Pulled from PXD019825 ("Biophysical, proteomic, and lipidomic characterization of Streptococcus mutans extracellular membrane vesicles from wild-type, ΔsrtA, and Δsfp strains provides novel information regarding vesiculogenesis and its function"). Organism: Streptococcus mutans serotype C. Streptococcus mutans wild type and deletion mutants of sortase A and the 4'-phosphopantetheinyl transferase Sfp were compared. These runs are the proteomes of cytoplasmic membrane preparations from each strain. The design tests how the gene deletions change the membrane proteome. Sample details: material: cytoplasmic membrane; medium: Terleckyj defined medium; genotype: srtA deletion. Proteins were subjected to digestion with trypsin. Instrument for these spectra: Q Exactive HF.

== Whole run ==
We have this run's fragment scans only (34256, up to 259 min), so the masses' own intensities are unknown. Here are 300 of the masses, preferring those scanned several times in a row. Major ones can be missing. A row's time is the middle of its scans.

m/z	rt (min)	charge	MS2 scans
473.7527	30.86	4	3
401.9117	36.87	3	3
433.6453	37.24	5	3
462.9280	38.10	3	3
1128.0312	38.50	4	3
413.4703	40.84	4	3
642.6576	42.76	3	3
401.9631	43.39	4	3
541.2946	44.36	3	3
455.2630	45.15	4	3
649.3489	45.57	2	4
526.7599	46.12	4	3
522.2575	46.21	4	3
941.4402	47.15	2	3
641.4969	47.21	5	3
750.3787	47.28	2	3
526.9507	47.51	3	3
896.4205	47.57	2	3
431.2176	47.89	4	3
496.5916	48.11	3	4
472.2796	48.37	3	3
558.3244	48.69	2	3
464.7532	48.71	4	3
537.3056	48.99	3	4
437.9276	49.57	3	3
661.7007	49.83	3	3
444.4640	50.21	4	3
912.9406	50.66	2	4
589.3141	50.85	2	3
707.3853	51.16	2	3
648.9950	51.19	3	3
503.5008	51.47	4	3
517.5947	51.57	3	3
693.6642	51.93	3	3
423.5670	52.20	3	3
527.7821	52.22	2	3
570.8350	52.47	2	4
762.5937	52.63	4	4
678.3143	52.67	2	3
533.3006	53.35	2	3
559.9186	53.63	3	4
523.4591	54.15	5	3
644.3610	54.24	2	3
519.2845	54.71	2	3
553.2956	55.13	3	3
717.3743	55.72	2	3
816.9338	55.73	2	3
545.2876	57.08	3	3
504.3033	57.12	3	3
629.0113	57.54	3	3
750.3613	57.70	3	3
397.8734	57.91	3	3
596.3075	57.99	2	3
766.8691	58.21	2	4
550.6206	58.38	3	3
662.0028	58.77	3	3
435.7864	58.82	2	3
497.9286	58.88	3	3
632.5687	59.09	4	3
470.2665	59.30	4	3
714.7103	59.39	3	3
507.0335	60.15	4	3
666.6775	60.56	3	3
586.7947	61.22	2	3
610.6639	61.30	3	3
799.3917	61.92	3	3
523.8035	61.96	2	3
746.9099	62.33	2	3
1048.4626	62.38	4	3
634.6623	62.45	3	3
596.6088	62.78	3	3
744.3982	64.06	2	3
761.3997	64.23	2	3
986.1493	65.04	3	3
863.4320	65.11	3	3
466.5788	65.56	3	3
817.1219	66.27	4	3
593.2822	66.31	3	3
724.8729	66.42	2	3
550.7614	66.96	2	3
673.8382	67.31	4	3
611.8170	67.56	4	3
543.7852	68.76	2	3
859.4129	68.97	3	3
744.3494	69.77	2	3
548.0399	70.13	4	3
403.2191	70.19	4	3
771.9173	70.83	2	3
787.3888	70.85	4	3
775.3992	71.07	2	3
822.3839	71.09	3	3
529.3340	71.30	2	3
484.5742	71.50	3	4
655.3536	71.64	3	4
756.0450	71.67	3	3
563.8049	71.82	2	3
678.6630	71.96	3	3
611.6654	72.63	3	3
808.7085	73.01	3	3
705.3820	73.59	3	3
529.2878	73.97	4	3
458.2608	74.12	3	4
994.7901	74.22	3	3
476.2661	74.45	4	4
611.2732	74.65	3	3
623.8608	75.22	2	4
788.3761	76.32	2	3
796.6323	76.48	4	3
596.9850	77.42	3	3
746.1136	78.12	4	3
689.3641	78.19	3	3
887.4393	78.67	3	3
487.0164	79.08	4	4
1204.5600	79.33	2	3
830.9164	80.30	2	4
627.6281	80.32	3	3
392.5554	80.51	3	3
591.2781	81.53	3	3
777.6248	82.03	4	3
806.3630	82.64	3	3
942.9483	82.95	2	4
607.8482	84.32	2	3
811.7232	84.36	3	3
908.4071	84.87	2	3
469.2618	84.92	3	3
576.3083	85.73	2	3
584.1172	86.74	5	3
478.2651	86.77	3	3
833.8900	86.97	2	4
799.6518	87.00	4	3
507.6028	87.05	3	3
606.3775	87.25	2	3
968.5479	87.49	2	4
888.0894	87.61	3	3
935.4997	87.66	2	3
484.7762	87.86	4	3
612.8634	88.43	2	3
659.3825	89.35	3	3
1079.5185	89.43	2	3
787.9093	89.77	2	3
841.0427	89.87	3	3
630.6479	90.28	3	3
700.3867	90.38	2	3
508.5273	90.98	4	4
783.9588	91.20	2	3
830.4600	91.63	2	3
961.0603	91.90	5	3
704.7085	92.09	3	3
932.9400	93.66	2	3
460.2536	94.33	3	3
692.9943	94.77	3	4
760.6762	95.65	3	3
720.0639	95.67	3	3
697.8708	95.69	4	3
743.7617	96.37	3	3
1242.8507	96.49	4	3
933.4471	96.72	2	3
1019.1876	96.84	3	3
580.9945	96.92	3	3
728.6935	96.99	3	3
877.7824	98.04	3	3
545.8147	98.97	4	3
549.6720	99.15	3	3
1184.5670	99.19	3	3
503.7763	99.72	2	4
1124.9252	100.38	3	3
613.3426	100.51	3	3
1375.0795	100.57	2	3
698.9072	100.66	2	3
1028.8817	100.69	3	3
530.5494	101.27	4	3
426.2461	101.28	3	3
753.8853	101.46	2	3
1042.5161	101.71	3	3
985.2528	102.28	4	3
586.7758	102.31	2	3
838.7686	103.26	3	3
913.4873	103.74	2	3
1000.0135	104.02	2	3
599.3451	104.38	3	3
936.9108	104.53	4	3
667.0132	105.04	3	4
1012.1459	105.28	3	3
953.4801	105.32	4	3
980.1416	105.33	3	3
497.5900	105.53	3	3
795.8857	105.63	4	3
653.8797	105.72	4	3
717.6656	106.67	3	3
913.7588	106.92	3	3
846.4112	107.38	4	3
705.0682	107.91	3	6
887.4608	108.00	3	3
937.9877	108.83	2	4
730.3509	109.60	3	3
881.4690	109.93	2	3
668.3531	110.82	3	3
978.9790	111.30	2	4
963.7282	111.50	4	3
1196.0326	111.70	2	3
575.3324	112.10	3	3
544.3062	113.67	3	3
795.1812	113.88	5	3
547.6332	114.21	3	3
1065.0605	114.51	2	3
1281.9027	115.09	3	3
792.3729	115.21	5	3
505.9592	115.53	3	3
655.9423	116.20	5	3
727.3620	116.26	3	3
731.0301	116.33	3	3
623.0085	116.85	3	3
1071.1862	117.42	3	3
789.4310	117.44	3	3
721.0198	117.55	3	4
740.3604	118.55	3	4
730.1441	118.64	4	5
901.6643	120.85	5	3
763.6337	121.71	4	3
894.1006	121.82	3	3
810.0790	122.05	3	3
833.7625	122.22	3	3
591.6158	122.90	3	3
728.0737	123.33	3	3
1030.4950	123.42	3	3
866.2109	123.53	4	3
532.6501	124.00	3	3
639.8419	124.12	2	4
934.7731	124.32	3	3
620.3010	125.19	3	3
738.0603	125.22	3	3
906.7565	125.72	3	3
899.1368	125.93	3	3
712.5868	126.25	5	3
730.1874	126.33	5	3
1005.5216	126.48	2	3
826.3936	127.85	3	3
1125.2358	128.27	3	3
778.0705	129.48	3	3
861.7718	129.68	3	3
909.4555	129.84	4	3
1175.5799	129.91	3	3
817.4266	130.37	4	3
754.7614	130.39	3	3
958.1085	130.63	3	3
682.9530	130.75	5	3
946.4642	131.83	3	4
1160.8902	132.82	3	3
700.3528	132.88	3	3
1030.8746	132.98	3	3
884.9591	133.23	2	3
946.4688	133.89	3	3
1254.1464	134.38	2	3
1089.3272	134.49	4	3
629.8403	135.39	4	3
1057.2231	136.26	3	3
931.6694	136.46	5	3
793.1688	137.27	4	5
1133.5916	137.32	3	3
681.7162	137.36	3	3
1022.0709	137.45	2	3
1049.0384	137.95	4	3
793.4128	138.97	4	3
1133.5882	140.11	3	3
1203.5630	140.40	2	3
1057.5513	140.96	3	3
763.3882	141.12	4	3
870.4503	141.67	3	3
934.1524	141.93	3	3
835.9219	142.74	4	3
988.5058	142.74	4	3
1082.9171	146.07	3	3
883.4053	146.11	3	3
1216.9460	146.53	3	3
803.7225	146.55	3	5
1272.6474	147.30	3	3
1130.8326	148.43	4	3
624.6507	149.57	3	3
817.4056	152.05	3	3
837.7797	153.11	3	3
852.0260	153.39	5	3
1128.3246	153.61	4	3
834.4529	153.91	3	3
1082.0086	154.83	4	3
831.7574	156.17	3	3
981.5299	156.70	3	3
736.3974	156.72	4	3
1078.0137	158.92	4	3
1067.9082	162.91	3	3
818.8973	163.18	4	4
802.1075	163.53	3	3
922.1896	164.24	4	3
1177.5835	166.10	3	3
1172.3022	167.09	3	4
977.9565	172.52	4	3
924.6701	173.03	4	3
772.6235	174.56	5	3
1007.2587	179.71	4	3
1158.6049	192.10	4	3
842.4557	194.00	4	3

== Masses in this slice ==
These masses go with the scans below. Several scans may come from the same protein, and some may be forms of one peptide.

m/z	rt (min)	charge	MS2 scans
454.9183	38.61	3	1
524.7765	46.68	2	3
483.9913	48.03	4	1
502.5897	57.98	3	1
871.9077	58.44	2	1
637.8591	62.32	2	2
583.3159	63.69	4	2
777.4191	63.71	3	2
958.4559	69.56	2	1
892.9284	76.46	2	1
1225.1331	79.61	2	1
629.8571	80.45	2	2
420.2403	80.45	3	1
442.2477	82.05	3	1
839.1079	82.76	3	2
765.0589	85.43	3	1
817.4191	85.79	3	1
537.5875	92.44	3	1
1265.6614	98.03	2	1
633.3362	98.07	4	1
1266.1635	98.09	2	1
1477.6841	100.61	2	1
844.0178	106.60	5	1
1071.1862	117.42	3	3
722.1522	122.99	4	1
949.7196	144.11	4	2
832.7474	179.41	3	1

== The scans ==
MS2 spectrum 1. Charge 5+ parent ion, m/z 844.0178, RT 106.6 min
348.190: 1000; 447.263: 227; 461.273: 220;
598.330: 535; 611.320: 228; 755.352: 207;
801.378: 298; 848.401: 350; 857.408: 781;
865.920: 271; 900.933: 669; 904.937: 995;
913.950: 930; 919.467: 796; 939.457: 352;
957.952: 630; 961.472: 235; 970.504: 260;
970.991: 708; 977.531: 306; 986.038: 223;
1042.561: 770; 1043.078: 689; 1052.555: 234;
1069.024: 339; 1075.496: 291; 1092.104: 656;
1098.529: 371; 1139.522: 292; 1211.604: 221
Sequence: GAFTQHIEESLRQESLIQSFNAQDQFIHTFDHLNSK
Confidence in the match: 0.90
Marked peaks:
- y3, 348.190
- b16-H2O^2, 904.937
- b16^2, 913.950
- b15^2, 857.408
- y15^2, 900.933
- y16^2, 957.952
- y5, 598.330
- y9, 1098.529
- b15-H2O^2, 848.401
- b19-H2O^2, 1069.024
- y13^2, 801.378
- b17^2, 970.504
- y8, 961.472
- y10, 1211.604
- y4, 461.273

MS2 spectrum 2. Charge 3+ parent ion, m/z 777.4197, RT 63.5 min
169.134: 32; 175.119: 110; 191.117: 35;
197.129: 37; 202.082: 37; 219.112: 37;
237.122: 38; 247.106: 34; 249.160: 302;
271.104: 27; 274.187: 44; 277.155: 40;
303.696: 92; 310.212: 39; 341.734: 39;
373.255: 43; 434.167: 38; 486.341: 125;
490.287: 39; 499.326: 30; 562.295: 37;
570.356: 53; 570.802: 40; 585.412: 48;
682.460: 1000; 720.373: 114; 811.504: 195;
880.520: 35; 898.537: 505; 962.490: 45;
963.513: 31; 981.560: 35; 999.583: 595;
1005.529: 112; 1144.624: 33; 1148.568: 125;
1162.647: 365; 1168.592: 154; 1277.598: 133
Sequence: KKEIAFSNSYYTSEPVLVVR
Confidence in the match: 0.99
Marked peaks:
- y6, 682.460
- y9, 999.583
- y8, 898.537
- y10, 1162.647
- y7, 811.504
- b10, 1168.592
- y4, 486.341
- b9, 1005.529
- y1, 175.119
- b5, 570.356
- y5, 585.412
- y2, 274.187
- y3, 373.255
- int. PVL, 310.212
- y6^2, 341.734
- int. SN, 202.082
- int. PV, 197.129
- int. AF, 219.112
- y8-H2O, 880.520
- int. AF-CO, 191.117
- y10-H2O, 1144.624
- int. PV-CO, 169.134
- b4, 499.326

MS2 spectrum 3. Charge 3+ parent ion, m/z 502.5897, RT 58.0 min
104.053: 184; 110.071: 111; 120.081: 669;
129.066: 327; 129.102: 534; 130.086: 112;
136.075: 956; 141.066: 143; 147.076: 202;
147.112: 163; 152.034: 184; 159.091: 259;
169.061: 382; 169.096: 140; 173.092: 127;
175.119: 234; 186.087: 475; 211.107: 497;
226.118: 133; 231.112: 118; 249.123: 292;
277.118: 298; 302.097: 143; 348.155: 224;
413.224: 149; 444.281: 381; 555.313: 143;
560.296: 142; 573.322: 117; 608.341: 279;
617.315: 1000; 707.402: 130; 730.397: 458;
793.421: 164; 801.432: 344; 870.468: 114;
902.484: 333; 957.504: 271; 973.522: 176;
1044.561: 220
Sequence: GQFEAATALGFTHR
Confidence in the match: 0.99
Marked peaks:
- y5, 617.315
- imm. F, 120.081
- b2, 186.087
- y6, 730.397
- b2-NH3, 169.061
- y7, 801.432
- y8, 902.484
- int. FE, 277.118
- int. FT, 249.123
- y1, 175.119
- int. FEA, 348.155
- y10, 1044.561
- y9, 973.522
- y3, 413.224
- y4, 560.296
- int. AT, 173.092
- int. FT-H2O, 231.112
- imm. H, 110.071

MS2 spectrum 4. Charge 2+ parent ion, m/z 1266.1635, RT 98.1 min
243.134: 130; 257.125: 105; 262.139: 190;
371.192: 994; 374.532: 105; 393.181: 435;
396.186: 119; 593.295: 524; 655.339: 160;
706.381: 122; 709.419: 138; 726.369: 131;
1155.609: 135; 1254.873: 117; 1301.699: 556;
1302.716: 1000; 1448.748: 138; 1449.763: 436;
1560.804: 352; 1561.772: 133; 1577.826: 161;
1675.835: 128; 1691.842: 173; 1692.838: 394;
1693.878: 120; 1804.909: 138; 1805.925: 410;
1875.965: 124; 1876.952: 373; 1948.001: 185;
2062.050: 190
Sequence: IEQVNAALDQFPLKEQ[Deamidated]ISLMDK
Confidence in the match: 0.85
Marked peaks:
- y11, 1302.716
- b3, 371.192
- y5, 593.295
- y12, 1449.763
- y3, 393.181
- y15, 1805.925
- y14, 1692.838
- y16, 1876.952
- y13-NH3, 1560.804
- y18, 2062.050
- y2, 262.139
- y17, 1948.001
- y13, 1577.826
- b6, 655.339
- b7, 726.369
- b2, 243.134
- y14-NH3, 1675.835
- y6, 706.381
- int. NAA, 257.125

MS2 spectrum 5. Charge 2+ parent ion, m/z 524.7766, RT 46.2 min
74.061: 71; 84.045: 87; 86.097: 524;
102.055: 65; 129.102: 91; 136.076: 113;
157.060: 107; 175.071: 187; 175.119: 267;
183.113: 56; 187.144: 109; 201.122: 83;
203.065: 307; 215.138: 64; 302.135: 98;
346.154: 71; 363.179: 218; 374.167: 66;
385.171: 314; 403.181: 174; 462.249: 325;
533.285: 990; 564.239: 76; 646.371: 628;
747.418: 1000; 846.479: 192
Sequence: SDVTIAVGMR
Confidence in the match: 0.99
Marked peaks:
- y7, 747.418
- y5, 533.285
- y6, 646.371
- imm. L/I, 86.097
- y4, 462.249
- b4-H2O, 385.171
- b2, 203.065
- y1, 175.119
- y3, 363.179
- y8, 846.479
- a2, 175.071
- b4, 403.181
- int. TI-CO, 187.144
- b3, 302.135
- int. VT, 201.122
- y3-NH3, 346.154
- imm. T, 74.061
- int. TI, 215.138
- int. VT-H2O, 183.113

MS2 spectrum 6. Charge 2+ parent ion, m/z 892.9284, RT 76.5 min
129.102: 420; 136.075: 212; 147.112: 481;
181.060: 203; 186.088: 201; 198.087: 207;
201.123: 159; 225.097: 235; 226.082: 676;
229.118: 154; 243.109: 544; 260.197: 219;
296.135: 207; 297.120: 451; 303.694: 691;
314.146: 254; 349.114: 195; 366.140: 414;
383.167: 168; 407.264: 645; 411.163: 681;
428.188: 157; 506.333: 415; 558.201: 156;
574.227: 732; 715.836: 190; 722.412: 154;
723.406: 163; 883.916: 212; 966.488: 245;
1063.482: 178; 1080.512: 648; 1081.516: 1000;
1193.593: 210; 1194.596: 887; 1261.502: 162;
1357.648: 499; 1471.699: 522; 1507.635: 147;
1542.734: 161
Sequence: no confident match
Seems to contain ions of: QNANYIDNETDVFLK/2 at m/z 892.43, with y1 147.112, b2 243.109, y2 260.197, b3 314.146, y3 407.264, b4 428.188, y4 506.333, y6 722.412

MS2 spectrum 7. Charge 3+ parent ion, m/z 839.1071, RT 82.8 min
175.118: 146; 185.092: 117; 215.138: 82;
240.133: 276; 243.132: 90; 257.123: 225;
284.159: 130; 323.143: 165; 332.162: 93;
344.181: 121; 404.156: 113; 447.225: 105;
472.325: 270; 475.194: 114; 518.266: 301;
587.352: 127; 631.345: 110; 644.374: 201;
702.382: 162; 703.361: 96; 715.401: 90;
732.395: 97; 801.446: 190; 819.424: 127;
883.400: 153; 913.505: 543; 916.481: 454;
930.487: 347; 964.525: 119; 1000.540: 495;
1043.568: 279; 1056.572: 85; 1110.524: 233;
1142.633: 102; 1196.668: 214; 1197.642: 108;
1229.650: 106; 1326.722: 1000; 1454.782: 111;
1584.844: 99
Sequence: none found
Seems to contain ions of: NAHIGFNEPGTAFSSQTHLVDLTPSTIAANSR/4 at m/z 839.17, with y1 175.118, b3 323.143, y5 518.266, y7 732.395, b8 883.400, y9 916.481

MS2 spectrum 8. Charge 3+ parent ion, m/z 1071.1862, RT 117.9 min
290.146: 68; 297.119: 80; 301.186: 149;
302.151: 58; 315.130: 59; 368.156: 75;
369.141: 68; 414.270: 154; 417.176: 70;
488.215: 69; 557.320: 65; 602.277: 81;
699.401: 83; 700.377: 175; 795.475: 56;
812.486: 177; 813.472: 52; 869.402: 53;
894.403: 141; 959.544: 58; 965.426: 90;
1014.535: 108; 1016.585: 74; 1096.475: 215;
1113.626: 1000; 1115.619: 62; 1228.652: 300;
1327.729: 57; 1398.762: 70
Sequence: unassigned

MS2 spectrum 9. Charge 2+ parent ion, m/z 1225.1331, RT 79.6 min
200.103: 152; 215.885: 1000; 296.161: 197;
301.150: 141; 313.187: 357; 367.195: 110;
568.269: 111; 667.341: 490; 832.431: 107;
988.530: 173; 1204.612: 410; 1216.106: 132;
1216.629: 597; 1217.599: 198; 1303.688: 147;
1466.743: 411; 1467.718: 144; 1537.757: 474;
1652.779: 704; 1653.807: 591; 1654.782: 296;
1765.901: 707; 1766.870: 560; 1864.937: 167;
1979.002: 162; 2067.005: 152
Sequence: QALASNVIDAYVSERPEALSSTK
Confidence in the match: 0.99
Marked peaks:
- y16, 1765.901
- p-NH3^2, 1216.629
- b7-NH3, 667.341
- y14, 1537.757
- y13, 1466.743
- y11, 1204.612
- b3, 313.187
- b3-NH3, 296.161
- y9, 988.530
- y17, 1864.937
- y18, 1979.002
- b2, 200.103
- y12, 1303.688
- int. SNV, 301.150
- p-H2O^2, 1216.106
- b6-NH3, 568.269
- b4-NH3, 367.195
- y8, 832.431

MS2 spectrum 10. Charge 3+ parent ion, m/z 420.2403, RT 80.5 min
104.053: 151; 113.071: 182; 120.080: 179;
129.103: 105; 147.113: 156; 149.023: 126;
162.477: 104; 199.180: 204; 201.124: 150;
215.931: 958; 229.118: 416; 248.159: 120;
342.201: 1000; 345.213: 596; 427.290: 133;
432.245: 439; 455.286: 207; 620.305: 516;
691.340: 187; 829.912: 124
Sequence: IDLIIAGMSPTK
Confidence in the match: 0.99
Marked peaks:
- b3, 342.201
- y3, 345.213
- y6, 620.305
- y4, 432.245
- b2, 229.118
- b4, 455.286
- y7, 691.340
- y1, 147.113
- imm. M, 104.053
- a2, 201.124
- a4, 427.290
- y2, 248.159
- y1-H2O, 129.103

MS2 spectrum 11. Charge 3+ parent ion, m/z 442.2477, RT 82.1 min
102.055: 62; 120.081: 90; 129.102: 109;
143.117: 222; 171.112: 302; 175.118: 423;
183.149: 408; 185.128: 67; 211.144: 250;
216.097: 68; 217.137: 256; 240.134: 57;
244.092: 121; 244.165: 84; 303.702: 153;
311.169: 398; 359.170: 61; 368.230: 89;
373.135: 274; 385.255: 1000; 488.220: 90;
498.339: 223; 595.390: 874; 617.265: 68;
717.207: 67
Sequence: MINEELPLPLR
Confidence in the match: 0.99
Marked peaks:
- y3, 385.255
- y5, 595.390
- y1, 175.118
- int. LP-CO, 183.149
- int. NEE, 373.135
- a2, 217.137
- int. LP, 211.144
- y4, 498.339
- int. NE, 244.092
- b4, 488.220
- y3-NH3, 368.230
- b5, 617.265
- int. NE-CO, 216.097
- imm. E, 102.055
- b3, 359.170

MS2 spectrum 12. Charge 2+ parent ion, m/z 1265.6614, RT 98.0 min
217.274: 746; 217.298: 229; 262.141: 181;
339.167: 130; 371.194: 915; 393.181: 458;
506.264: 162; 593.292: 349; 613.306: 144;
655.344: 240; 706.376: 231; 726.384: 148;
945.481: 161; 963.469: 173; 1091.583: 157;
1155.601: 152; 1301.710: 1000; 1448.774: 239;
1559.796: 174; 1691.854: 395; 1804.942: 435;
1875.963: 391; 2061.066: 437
Relative to scan 4, this peptide measures about 1.00 Da lighter. Shared peaks include that scan's b3, b6, b7, y2, y3, y5 and y6. Moved by the same mass: scan 4's y11 to 1301.710, y12 to 1448.774, y14 to 1691.854, y15 to 1804.942, y16 to 1875.963.
Sequence: IEQVNAALDQFPLKEQISLMDK
Confidence in the match: 0.99
Marked peaks:
- y11, 1301.710
- b3, 371.194
- y3, 393.181
- y18, 2061.066
- y15, 1804.942
- y14, 1691.854
- y16, 1875.963
- y5, 593.292
- b6, 655.344
- y12, 1448.774
- y6, 706.376
- y2, 262.141
- y13-NH3, 1559.796
- y8, 963.469
- y4, 506.264
- y8-H2O, 945.481
- y9, 1091.583
- b7, 726.384

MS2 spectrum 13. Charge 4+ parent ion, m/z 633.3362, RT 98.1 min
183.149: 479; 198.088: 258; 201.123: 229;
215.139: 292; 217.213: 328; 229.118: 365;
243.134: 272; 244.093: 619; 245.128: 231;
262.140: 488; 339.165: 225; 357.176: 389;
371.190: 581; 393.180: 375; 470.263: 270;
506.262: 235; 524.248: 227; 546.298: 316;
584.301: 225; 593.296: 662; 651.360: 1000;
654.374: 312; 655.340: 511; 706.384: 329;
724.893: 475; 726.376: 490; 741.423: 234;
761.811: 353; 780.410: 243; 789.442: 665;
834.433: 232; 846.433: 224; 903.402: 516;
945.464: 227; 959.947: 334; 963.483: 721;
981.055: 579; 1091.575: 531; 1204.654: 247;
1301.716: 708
The same neutral mass as scan 12, in a different charge state and at about the same time. Shared peaks include that scan's y2, y3, y4, y5, y6, y8, y9 and y11.
Sequence: IEQVNAALDQFPLKEQISLMDK
Confidence in the match: 0.99
Marked peaks:
- y11^2, 651.360
- y8, 963.483
- y11, 1301.716
- y5, 593.296
- int. DQ, 244.093
- b3, 371.190
- y9, 1091.575
- b6, 655.340
- b7, 726.376
- y2, 262.140
- y12^2, 724.893
- int. EQV, 357.176
- y3, 393.180
- int. LD, 229.118
- y6, 706.384
- y9^2, 546.298
- a2, 215.139
- b2, 243.134
- b4, 470.263
- y10, 1204.654
- y13-NH3^2, 780.410
- y4, 506.262
- y7, 834.433
- int. FP, 245.128
- int. IS, 201.123
- y8-H2O, 945.464
- int. EQV-H2O, 339.165
- b5, 584.301
- y14^2, 846.433

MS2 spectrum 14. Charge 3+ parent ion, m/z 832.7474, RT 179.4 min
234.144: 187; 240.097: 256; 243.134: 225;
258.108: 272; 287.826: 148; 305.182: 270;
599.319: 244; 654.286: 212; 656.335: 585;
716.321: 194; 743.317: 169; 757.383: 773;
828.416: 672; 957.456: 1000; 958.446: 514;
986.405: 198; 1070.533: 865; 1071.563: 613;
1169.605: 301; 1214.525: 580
Sequence: no reliable match

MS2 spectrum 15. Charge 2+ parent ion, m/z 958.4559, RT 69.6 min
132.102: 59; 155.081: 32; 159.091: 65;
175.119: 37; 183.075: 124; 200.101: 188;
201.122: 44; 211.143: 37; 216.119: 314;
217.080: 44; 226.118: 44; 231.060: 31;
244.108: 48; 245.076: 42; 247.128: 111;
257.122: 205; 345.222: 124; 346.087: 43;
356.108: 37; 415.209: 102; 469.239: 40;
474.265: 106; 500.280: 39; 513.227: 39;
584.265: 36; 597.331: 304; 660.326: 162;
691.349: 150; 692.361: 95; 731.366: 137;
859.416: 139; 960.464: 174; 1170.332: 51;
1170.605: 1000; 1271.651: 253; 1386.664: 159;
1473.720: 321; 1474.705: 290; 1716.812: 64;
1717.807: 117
Sequence: AQGWSDTPLTQAGEEGIR
Confidence in the match: 0.90
Marked peaks:
- y11, 1170.605
- y14, 1473.720
- y12, 1271.651
- b3, 257.122
- b2, 200.101
- y9, 960.464
- y6, 660.326
- y13, 1386.664
- y8, 859.416
- y7, 731.366
- y3, 345.222
- b2-NH3, 183.075
- y16 isotope, 1717.807
- y4, 474.265
- imm. W, 159.091
- y16, 1716.812
- int. GW, 244.108
- int. DT, 217.080
- y1, 175.119
- int. PL, 211.143

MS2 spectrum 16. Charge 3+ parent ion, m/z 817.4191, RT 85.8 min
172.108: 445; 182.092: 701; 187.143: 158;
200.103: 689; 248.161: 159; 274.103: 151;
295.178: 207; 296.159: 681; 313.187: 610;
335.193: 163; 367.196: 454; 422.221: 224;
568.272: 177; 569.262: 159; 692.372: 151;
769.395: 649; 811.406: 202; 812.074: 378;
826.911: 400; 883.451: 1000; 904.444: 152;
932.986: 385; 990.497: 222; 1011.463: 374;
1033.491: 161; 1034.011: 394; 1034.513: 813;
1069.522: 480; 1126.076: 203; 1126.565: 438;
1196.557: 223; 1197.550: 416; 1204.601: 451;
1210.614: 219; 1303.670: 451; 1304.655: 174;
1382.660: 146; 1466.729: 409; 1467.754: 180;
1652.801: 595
Compared with scan 9, this peptide measures about 0.98 Da heavier. The peaks in common include that scan's b2, b3, y11, y12 and y13.
Sequence: QALASN[Deamidated]VIDAYVSERPEALSSTK
Confidence in the match: 0.99
Marked peaks:
- y16^2, 883.451
- y19^2 isotope, 1034.513
- b2-H2O, 182.092
- b2, 200.103
- b3-NH3, 296.159
- y14^2, 769.395
- b3, 313.187
- y15, 1652.801
- y20^2, 1069.522
- b4-NH3, 367.196
- y12, 1303.670
- y11, 1204.601
- a2, 172.108
- y13, 1466.729
- y15^2, 826.911
- y19^2, 1034.011
- y17^2, 932.986
- y4, 422.221
- y18^2, 990.497
- b3-H2O, 295.178
- y21^2, 1126.076
- p-H2O^3, 811.406
- b6-H2O, 568.272
- y3, 335.193
- y2, 248.161
- b6-NH3, 569.262
- int. ASN[Deamidated], 274.103

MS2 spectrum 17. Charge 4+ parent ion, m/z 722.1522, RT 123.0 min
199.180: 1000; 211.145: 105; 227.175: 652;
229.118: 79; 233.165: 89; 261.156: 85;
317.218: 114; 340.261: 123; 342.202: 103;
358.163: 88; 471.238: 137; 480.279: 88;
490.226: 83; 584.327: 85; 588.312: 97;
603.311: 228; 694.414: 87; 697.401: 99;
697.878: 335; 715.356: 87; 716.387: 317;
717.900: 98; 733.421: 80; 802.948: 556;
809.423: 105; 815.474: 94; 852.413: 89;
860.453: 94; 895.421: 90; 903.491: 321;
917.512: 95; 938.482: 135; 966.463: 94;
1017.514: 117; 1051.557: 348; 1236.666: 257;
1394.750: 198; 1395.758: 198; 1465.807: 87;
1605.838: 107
Sequence: IILLDEPTSALDPISAGKIEDTLYGLK
Confidence in the match: 0.90
Marked peaks:
- a2, 199.180
- b2, 227.175
- y15^2, 802.948
- y9, 1051.557
- y13^2, 697.878
- y11, 1236.666
- y13 isotope, 1395.758
- y13, 1394.750
- y8, 938.482
- b3, 340.261
- y3, 317.218
- int. PI, 211.145
- int. LLD, 342.202
- b6, 697.401
- p-NH3^4, 717.900
- y16^2, 860.453
- y4, 480.279
- int. LDE, 358.163
- y6, 694.414
- int. LD, 229.118

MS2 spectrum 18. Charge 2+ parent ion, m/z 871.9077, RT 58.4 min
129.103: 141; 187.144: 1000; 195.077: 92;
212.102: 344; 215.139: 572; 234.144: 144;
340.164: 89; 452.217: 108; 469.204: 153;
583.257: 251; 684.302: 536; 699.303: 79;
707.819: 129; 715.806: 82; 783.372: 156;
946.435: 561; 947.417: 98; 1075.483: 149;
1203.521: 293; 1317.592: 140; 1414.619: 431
Sequence: TLNPNQEYVTMSMSK
Confidence in the match: 0.99
Marked peaks:
- a2, 187.144
- b2, 215.139
- y8, 946.435
- y6, 684.302
- y12, 1414.619
- int. NP, 212.102
- y5, 583.257
- y7, 783.372
- int. PNQE, 469.204
- y9, 1075.483
- y2, 234.144
- y1-H2O, 129.103
- y12^2, 707.819
- y4, 452.217
- y12-NH3^2, 699.303

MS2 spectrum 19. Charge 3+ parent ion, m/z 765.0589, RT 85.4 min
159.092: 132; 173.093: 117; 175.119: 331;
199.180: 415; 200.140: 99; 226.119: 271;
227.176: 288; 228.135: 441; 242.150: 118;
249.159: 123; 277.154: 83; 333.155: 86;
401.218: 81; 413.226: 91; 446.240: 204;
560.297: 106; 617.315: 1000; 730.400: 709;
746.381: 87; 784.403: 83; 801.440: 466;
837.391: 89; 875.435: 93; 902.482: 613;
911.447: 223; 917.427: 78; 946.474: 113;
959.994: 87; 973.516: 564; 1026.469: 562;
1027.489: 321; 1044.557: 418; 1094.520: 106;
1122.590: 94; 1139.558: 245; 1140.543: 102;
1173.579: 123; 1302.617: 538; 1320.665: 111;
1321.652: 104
Compared with scan 3, the neutral mass is about 787.41 Da heavier. Shared peaks include that scan's y1, y3, y4, y5, y6, y7, y8 and y10. Moved by the same mass: scan 3's b2 to 973.516 (b10 here).
Sequence: GGIFAVDKGQFEAATALGFTHR
Confidence in the match: 0.99
Marked peaks:
- y5, 617.315
- y6, 730.400
- y8, 902.482
- b10, 973.516
- y7, 801.440
- b3, 228.135
- y10, 1044.557
- y1, 175.119
- b5, 446.240
- int. ALG, 242.150
- int. AT, 173.093
- b13, 1320.665
- y4, 560.297
- a3, 200.140
- y3, 413.226
- y18^2, 959.994
- int. GQF, 333.155
- y7-NH3, 784.403
- y7^2, 401.218

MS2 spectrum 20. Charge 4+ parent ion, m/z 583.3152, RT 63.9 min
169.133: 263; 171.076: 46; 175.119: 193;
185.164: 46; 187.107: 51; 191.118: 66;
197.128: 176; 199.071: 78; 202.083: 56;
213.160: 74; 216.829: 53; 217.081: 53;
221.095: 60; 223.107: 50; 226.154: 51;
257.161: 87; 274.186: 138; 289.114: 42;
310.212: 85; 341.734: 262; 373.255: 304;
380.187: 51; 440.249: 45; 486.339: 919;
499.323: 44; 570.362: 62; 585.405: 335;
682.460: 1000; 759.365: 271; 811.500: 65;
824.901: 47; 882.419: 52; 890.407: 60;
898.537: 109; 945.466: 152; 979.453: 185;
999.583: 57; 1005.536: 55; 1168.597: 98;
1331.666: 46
Same neutral mass as scan 2, at another charge and at about the same time. The peaks in common include scan 2's y3, y4, y5, y6, y6^2, y7, y8 and y9.
Sequence: KKEIAFSNSYYTSEPVLVVR
Confidence in the match: 0.99
Marked peaks:
- y6, 682.460
- y4, 486.339
- y5, 585.405
- y3, 373.255
- int. PV-CO, 169.133
- y6^2, 341.734
- y1, 175.119
- int. PV, 197.128
- y2, 274.186
- y8, 898.537
- b10, 1168.597
- y2-NH3, 257.161
- int. PVL, 310.212
- int. SE-H2O, 199.071
- int. VL, 213.160
- y7, 811.500
- b5, 570.362
- y9, 999.583
- int. SN, 202.083
- b9, 1005.536
- int. SE, 217.081
- b14^2, 824.901
- b11, 1331.666
- int. VL-CO, 185.164
- b4, 499.323
- int. SNS, 289.114

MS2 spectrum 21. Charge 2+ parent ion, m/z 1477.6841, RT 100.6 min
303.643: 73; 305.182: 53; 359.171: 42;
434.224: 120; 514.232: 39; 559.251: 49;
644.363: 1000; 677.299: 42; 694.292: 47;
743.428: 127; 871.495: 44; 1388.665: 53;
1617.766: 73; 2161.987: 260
Sequence: VGMEAAYAPFNWTQDNSSNGAVPIEGTK
Confidence in the match: 0.90
Marked peaks:
- y6, 644.363
- y7, 743.428
- y4, 434.224
- y16, 1617.766
- y14, 1388.665
- y3, 305.182
- b6, 559.251
- y9, 871.495
- int. PFN, 359.171

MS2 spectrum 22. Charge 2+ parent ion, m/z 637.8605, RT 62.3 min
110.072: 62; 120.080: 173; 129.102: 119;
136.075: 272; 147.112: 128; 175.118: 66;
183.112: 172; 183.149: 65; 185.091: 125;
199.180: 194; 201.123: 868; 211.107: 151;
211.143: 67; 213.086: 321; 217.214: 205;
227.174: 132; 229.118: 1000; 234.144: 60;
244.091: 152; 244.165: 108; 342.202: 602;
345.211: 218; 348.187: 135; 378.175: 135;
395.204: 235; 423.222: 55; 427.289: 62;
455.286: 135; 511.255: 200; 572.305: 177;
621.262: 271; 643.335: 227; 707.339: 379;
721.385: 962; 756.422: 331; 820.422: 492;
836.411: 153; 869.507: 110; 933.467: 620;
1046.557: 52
Compared with scan 10, this peptide measures about 16.01 Da heavier. Recurring here: scan 10's b2, b3, b4, y1 and y3. Moved by the same mass: scan 10's y7 to 707.339.
Sequence: IDLIIAGM[Oxidation]SPTK
Confidence in the match: 0.90
Marked peaks:
- b2, 229.118
- a2, 201.123
- b3, 342.202
- y8, 820.422
- y7, 707.339
- y8-CH4SO, 756.422
- y3, 345.211
- int. LI-CO, 199.180
- y11-H2O^2, 572.305
- b2-H2O, 211.107
- b4, 455.286
- int. LI, 227.174
- y1, 147.112
- int. SP, 185.091
- y1-H2O, 129.102
- y9-CH4SO, 869.507
- a4, 427.289
Likely also present: EVLPDPLYNSK/2 at m/z 637.83, with y2 234.144, y3 348.187, y6 721.385, y7 836.411, y8 933.467, y9 1046.557

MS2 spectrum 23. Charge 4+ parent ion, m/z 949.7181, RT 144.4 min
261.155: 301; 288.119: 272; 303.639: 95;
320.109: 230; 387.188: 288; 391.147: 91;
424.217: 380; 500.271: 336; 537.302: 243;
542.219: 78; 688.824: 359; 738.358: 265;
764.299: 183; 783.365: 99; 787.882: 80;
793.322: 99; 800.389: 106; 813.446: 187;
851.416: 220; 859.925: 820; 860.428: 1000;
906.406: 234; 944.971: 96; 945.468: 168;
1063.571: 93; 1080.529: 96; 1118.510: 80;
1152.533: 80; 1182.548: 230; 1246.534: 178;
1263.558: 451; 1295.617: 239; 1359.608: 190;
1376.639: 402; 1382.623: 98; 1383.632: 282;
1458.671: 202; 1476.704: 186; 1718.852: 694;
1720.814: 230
Sequence: unknown

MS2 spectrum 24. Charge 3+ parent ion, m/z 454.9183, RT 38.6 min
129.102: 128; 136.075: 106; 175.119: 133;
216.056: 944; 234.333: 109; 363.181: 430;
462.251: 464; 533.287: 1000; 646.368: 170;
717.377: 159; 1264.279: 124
Compared with scan 5, the neutral mass is about 314.19 Da heavier. Recurring here: that scan's y1, y3, y4, y5 and y6. Shifted by that mass: scan 5's b4 to 717.377 (b7 here).
Sequence: VSKSDVTIAVGMR
Confidence in the match: 0.90
Marked peaks:
- y5, 533.287
- y4, 462.251
- y3, 363.181
- y6, 646.368
- b7, 717.377
- y1, 175.119

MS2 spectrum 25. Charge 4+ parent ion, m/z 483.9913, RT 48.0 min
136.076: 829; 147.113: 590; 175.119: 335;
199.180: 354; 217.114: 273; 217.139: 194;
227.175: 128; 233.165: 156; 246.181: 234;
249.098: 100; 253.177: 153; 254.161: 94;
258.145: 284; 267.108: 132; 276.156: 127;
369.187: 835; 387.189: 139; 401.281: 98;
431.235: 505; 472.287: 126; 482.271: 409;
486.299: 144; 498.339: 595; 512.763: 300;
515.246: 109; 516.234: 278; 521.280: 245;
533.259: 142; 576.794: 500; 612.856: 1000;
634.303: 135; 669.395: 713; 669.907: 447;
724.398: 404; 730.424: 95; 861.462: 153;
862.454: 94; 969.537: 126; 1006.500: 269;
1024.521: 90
Sequence: RPDLLEHYQFTQEEK
Confidence in the match: 0.99
Marked peaks:
- b3, 369.187
- imm. Y, 136.076
- y1, 147.113
- b7^2, 431.235
- b9^2, 576.794
- b4, 482.271
- b6, 724.398
- int. LL-CO, 199.180
- b8^2, 512.763
- y2-H2O, 258.145
- y4-NH3, 516.234
- b8-H2O, 1006.500
- b7, 861.462
- y4, 533.259
- y3-H2O, 387.189
- y5, 634.303
- int. EH, 267.108
- int. LL, 227.175
- y2, 276.156
- y4-H2O, 515.246
- int. EH-H2O, 249.098
- b2, 254.161
- b8, 1024.521

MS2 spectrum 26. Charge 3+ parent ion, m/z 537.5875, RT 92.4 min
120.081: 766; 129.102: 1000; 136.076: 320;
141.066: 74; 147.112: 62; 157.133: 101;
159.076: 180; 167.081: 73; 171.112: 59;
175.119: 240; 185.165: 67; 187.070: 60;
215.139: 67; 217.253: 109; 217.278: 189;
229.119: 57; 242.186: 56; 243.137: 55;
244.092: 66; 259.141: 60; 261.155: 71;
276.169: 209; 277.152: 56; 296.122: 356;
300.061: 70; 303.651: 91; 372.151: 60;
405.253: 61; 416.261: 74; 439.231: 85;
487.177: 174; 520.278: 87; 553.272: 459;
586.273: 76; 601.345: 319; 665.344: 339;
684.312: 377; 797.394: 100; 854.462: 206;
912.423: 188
Sequence: NEQDVLDLMNYTR
Confidence in the match: 0.99
Marked peaks:
- y4, 553.272
- y5, 684.312
- imm. Y, 136.076
- y1, 175.119
- y2, 276.169
- y7, 912.423
- b4, 487.177
- y6, 797.394
- y3, 439.231
- b2, 244.092
- y2-NH3, 259.141
- b3, 372.151

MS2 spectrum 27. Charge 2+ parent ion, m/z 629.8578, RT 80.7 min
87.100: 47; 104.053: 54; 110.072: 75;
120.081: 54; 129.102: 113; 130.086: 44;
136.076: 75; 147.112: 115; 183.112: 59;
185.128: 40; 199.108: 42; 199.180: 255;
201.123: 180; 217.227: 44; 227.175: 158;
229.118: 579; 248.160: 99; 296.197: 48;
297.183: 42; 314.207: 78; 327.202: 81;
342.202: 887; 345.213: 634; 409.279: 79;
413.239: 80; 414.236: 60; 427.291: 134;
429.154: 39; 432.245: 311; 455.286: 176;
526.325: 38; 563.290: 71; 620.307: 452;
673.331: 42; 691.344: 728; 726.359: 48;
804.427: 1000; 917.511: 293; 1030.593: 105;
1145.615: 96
The same neutral mass as scan 10, at another charge and at about the same time. Recurring here: scan 10's b3, b4, y1, y2, y3, y4, y6 and y7.
Sequence: IDLIIAGMSPTK
Confidence in the match: 0.99
Marked peaks:
- y8, 804.427
- b3, 342.202
- y7, 691.344
- y3, 345.213
- b2, 229.118
- y6, 620.307
- y4, 432.245
- y9, 917.511
- int. LI-CO, 199.180
- a2, 201.123
- b4, 455.286
- int. LI, 227.175
- a4, 427.291
- y1, 147.112
- y1-H2O, 129.102
- y10, 1030.593
- y2, 248.160
- y11, 1145.615
- y3-H2O, 327.202
- a3, 314.207
- y5, 563.290
- y4-H2O, 414.236
- imm. M, 104.053
- y1-NH3, 130.086
- int. PT, 199.108
- y7-H2O, 673.331
- int. IA, 185.128

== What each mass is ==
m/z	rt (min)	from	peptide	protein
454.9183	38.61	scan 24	VSKSDVTIAVGMR	ABC transporter substrate-binding protein/permease (A0AAX1K1S9)
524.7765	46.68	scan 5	SDVTIAVGMR	ABC transporter substrate-binding protein/permease (A0AAX1K1S9)
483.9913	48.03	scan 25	RPDLLEHYQFTQEEK	trmD
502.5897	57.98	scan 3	GQFEAATALGFTHR	ABC transporter substrate-binding protein/permease (A0AAX1K1S9)
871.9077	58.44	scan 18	TLNPNQEYVTMSMSK	aroD
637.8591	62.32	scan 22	IDLIIAGM[Oxidation]SPTK	ABC transporter substrate-binding protein/permease (A0AAX1K1S9)
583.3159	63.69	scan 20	KKEIAFSNSYYTSEPVLVVR	ABC transporter substrate-binding protein/permease (A0AAX1K1S9)
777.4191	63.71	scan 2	KKEIAFSNSYYTSEPVLVVR	ABC transporter substrate-binding protein/permease (A0AAX1K1S9)
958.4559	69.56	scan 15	AQGWSDTPLTQAGEEGIR	Histidine phosphatase family protein (A0A0A8K891)
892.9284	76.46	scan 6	no label	-
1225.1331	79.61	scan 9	QALASNVIDAYVSERPEALSSTK	ABC transporter substrate-binding protein/permease (A0AAX1K1S9)
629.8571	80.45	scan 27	IDLIIAGMSPTK	ABC transporter substrate-binding protein/permease (A0AAX1K1S9)
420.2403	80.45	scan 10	IDLIIAGMSPTK	ABC transporter substrate-binding protein/permease (A0AAX1K1S9)
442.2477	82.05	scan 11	MINEELPLPLR	gmk
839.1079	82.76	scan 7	no label	-
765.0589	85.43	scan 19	GGIFAVDKGQFEAATALGFTHR	ABC transporter substrate-binding protein/permease (A0AAX1K1S9)
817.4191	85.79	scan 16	QALASN[Deamidated]VIDAYVSERPEALSSTK	ABC transporter substrate-binding protein/permease (A0AAX1K1S9)
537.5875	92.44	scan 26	NEQDVLDLMNYTR	aroD
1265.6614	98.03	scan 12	IEQVNAALDQFPLKEQISLMDK	ABC transporter substrate-binding protein/permease (A0AAX1K1S9)
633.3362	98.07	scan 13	IEQVNAALDQFPLKEQISLMDK	ABC transporter substrate-binding protein/permease (A0AAX1K1S9)
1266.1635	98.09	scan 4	IEQVNAALDQFPLKEQ[Deamidated]ISLMDK	ABC transporter substrate-binding protein/permease (A0AAX1K1S9)
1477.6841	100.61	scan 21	VGMEAAYAPFNWTQDNSSNGAVPIEGTK	ABC transporter substrate-binding protein/permease (A0AAX1K1S9)
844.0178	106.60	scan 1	GAFTQHIEESLRQESLIQSFNAQDQFIHTFDHLNSK	ABC transporter ATP-binding protein (A0AAX1K3S8)
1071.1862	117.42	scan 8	no label	-
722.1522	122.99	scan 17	IILLDEPTSALDPISAGKIEDTLYGLK	pstB1
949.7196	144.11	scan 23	no label	-
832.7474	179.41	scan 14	no label	-

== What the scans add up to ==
- Scans 2, 3, 4, 5, 9, 10, 12, 13, 16, 19, 20, 21, 22, 24 and 27: 9 peptides of ABC transporter substrate-binding protein/permease (IGS65_006610, A0AAX1K1S9). These scans cover residues 30-57, 98-109, 112-131, 182-204, 220-232, 238-259 and 399-420 of its 517 residues.
- Scans 18 and 26: 2 peptides of 3-dehydroquinate dehydratase (aroD, Q8DUW4). These scans cover residues 150-162 and 166-180 of its 225 residues.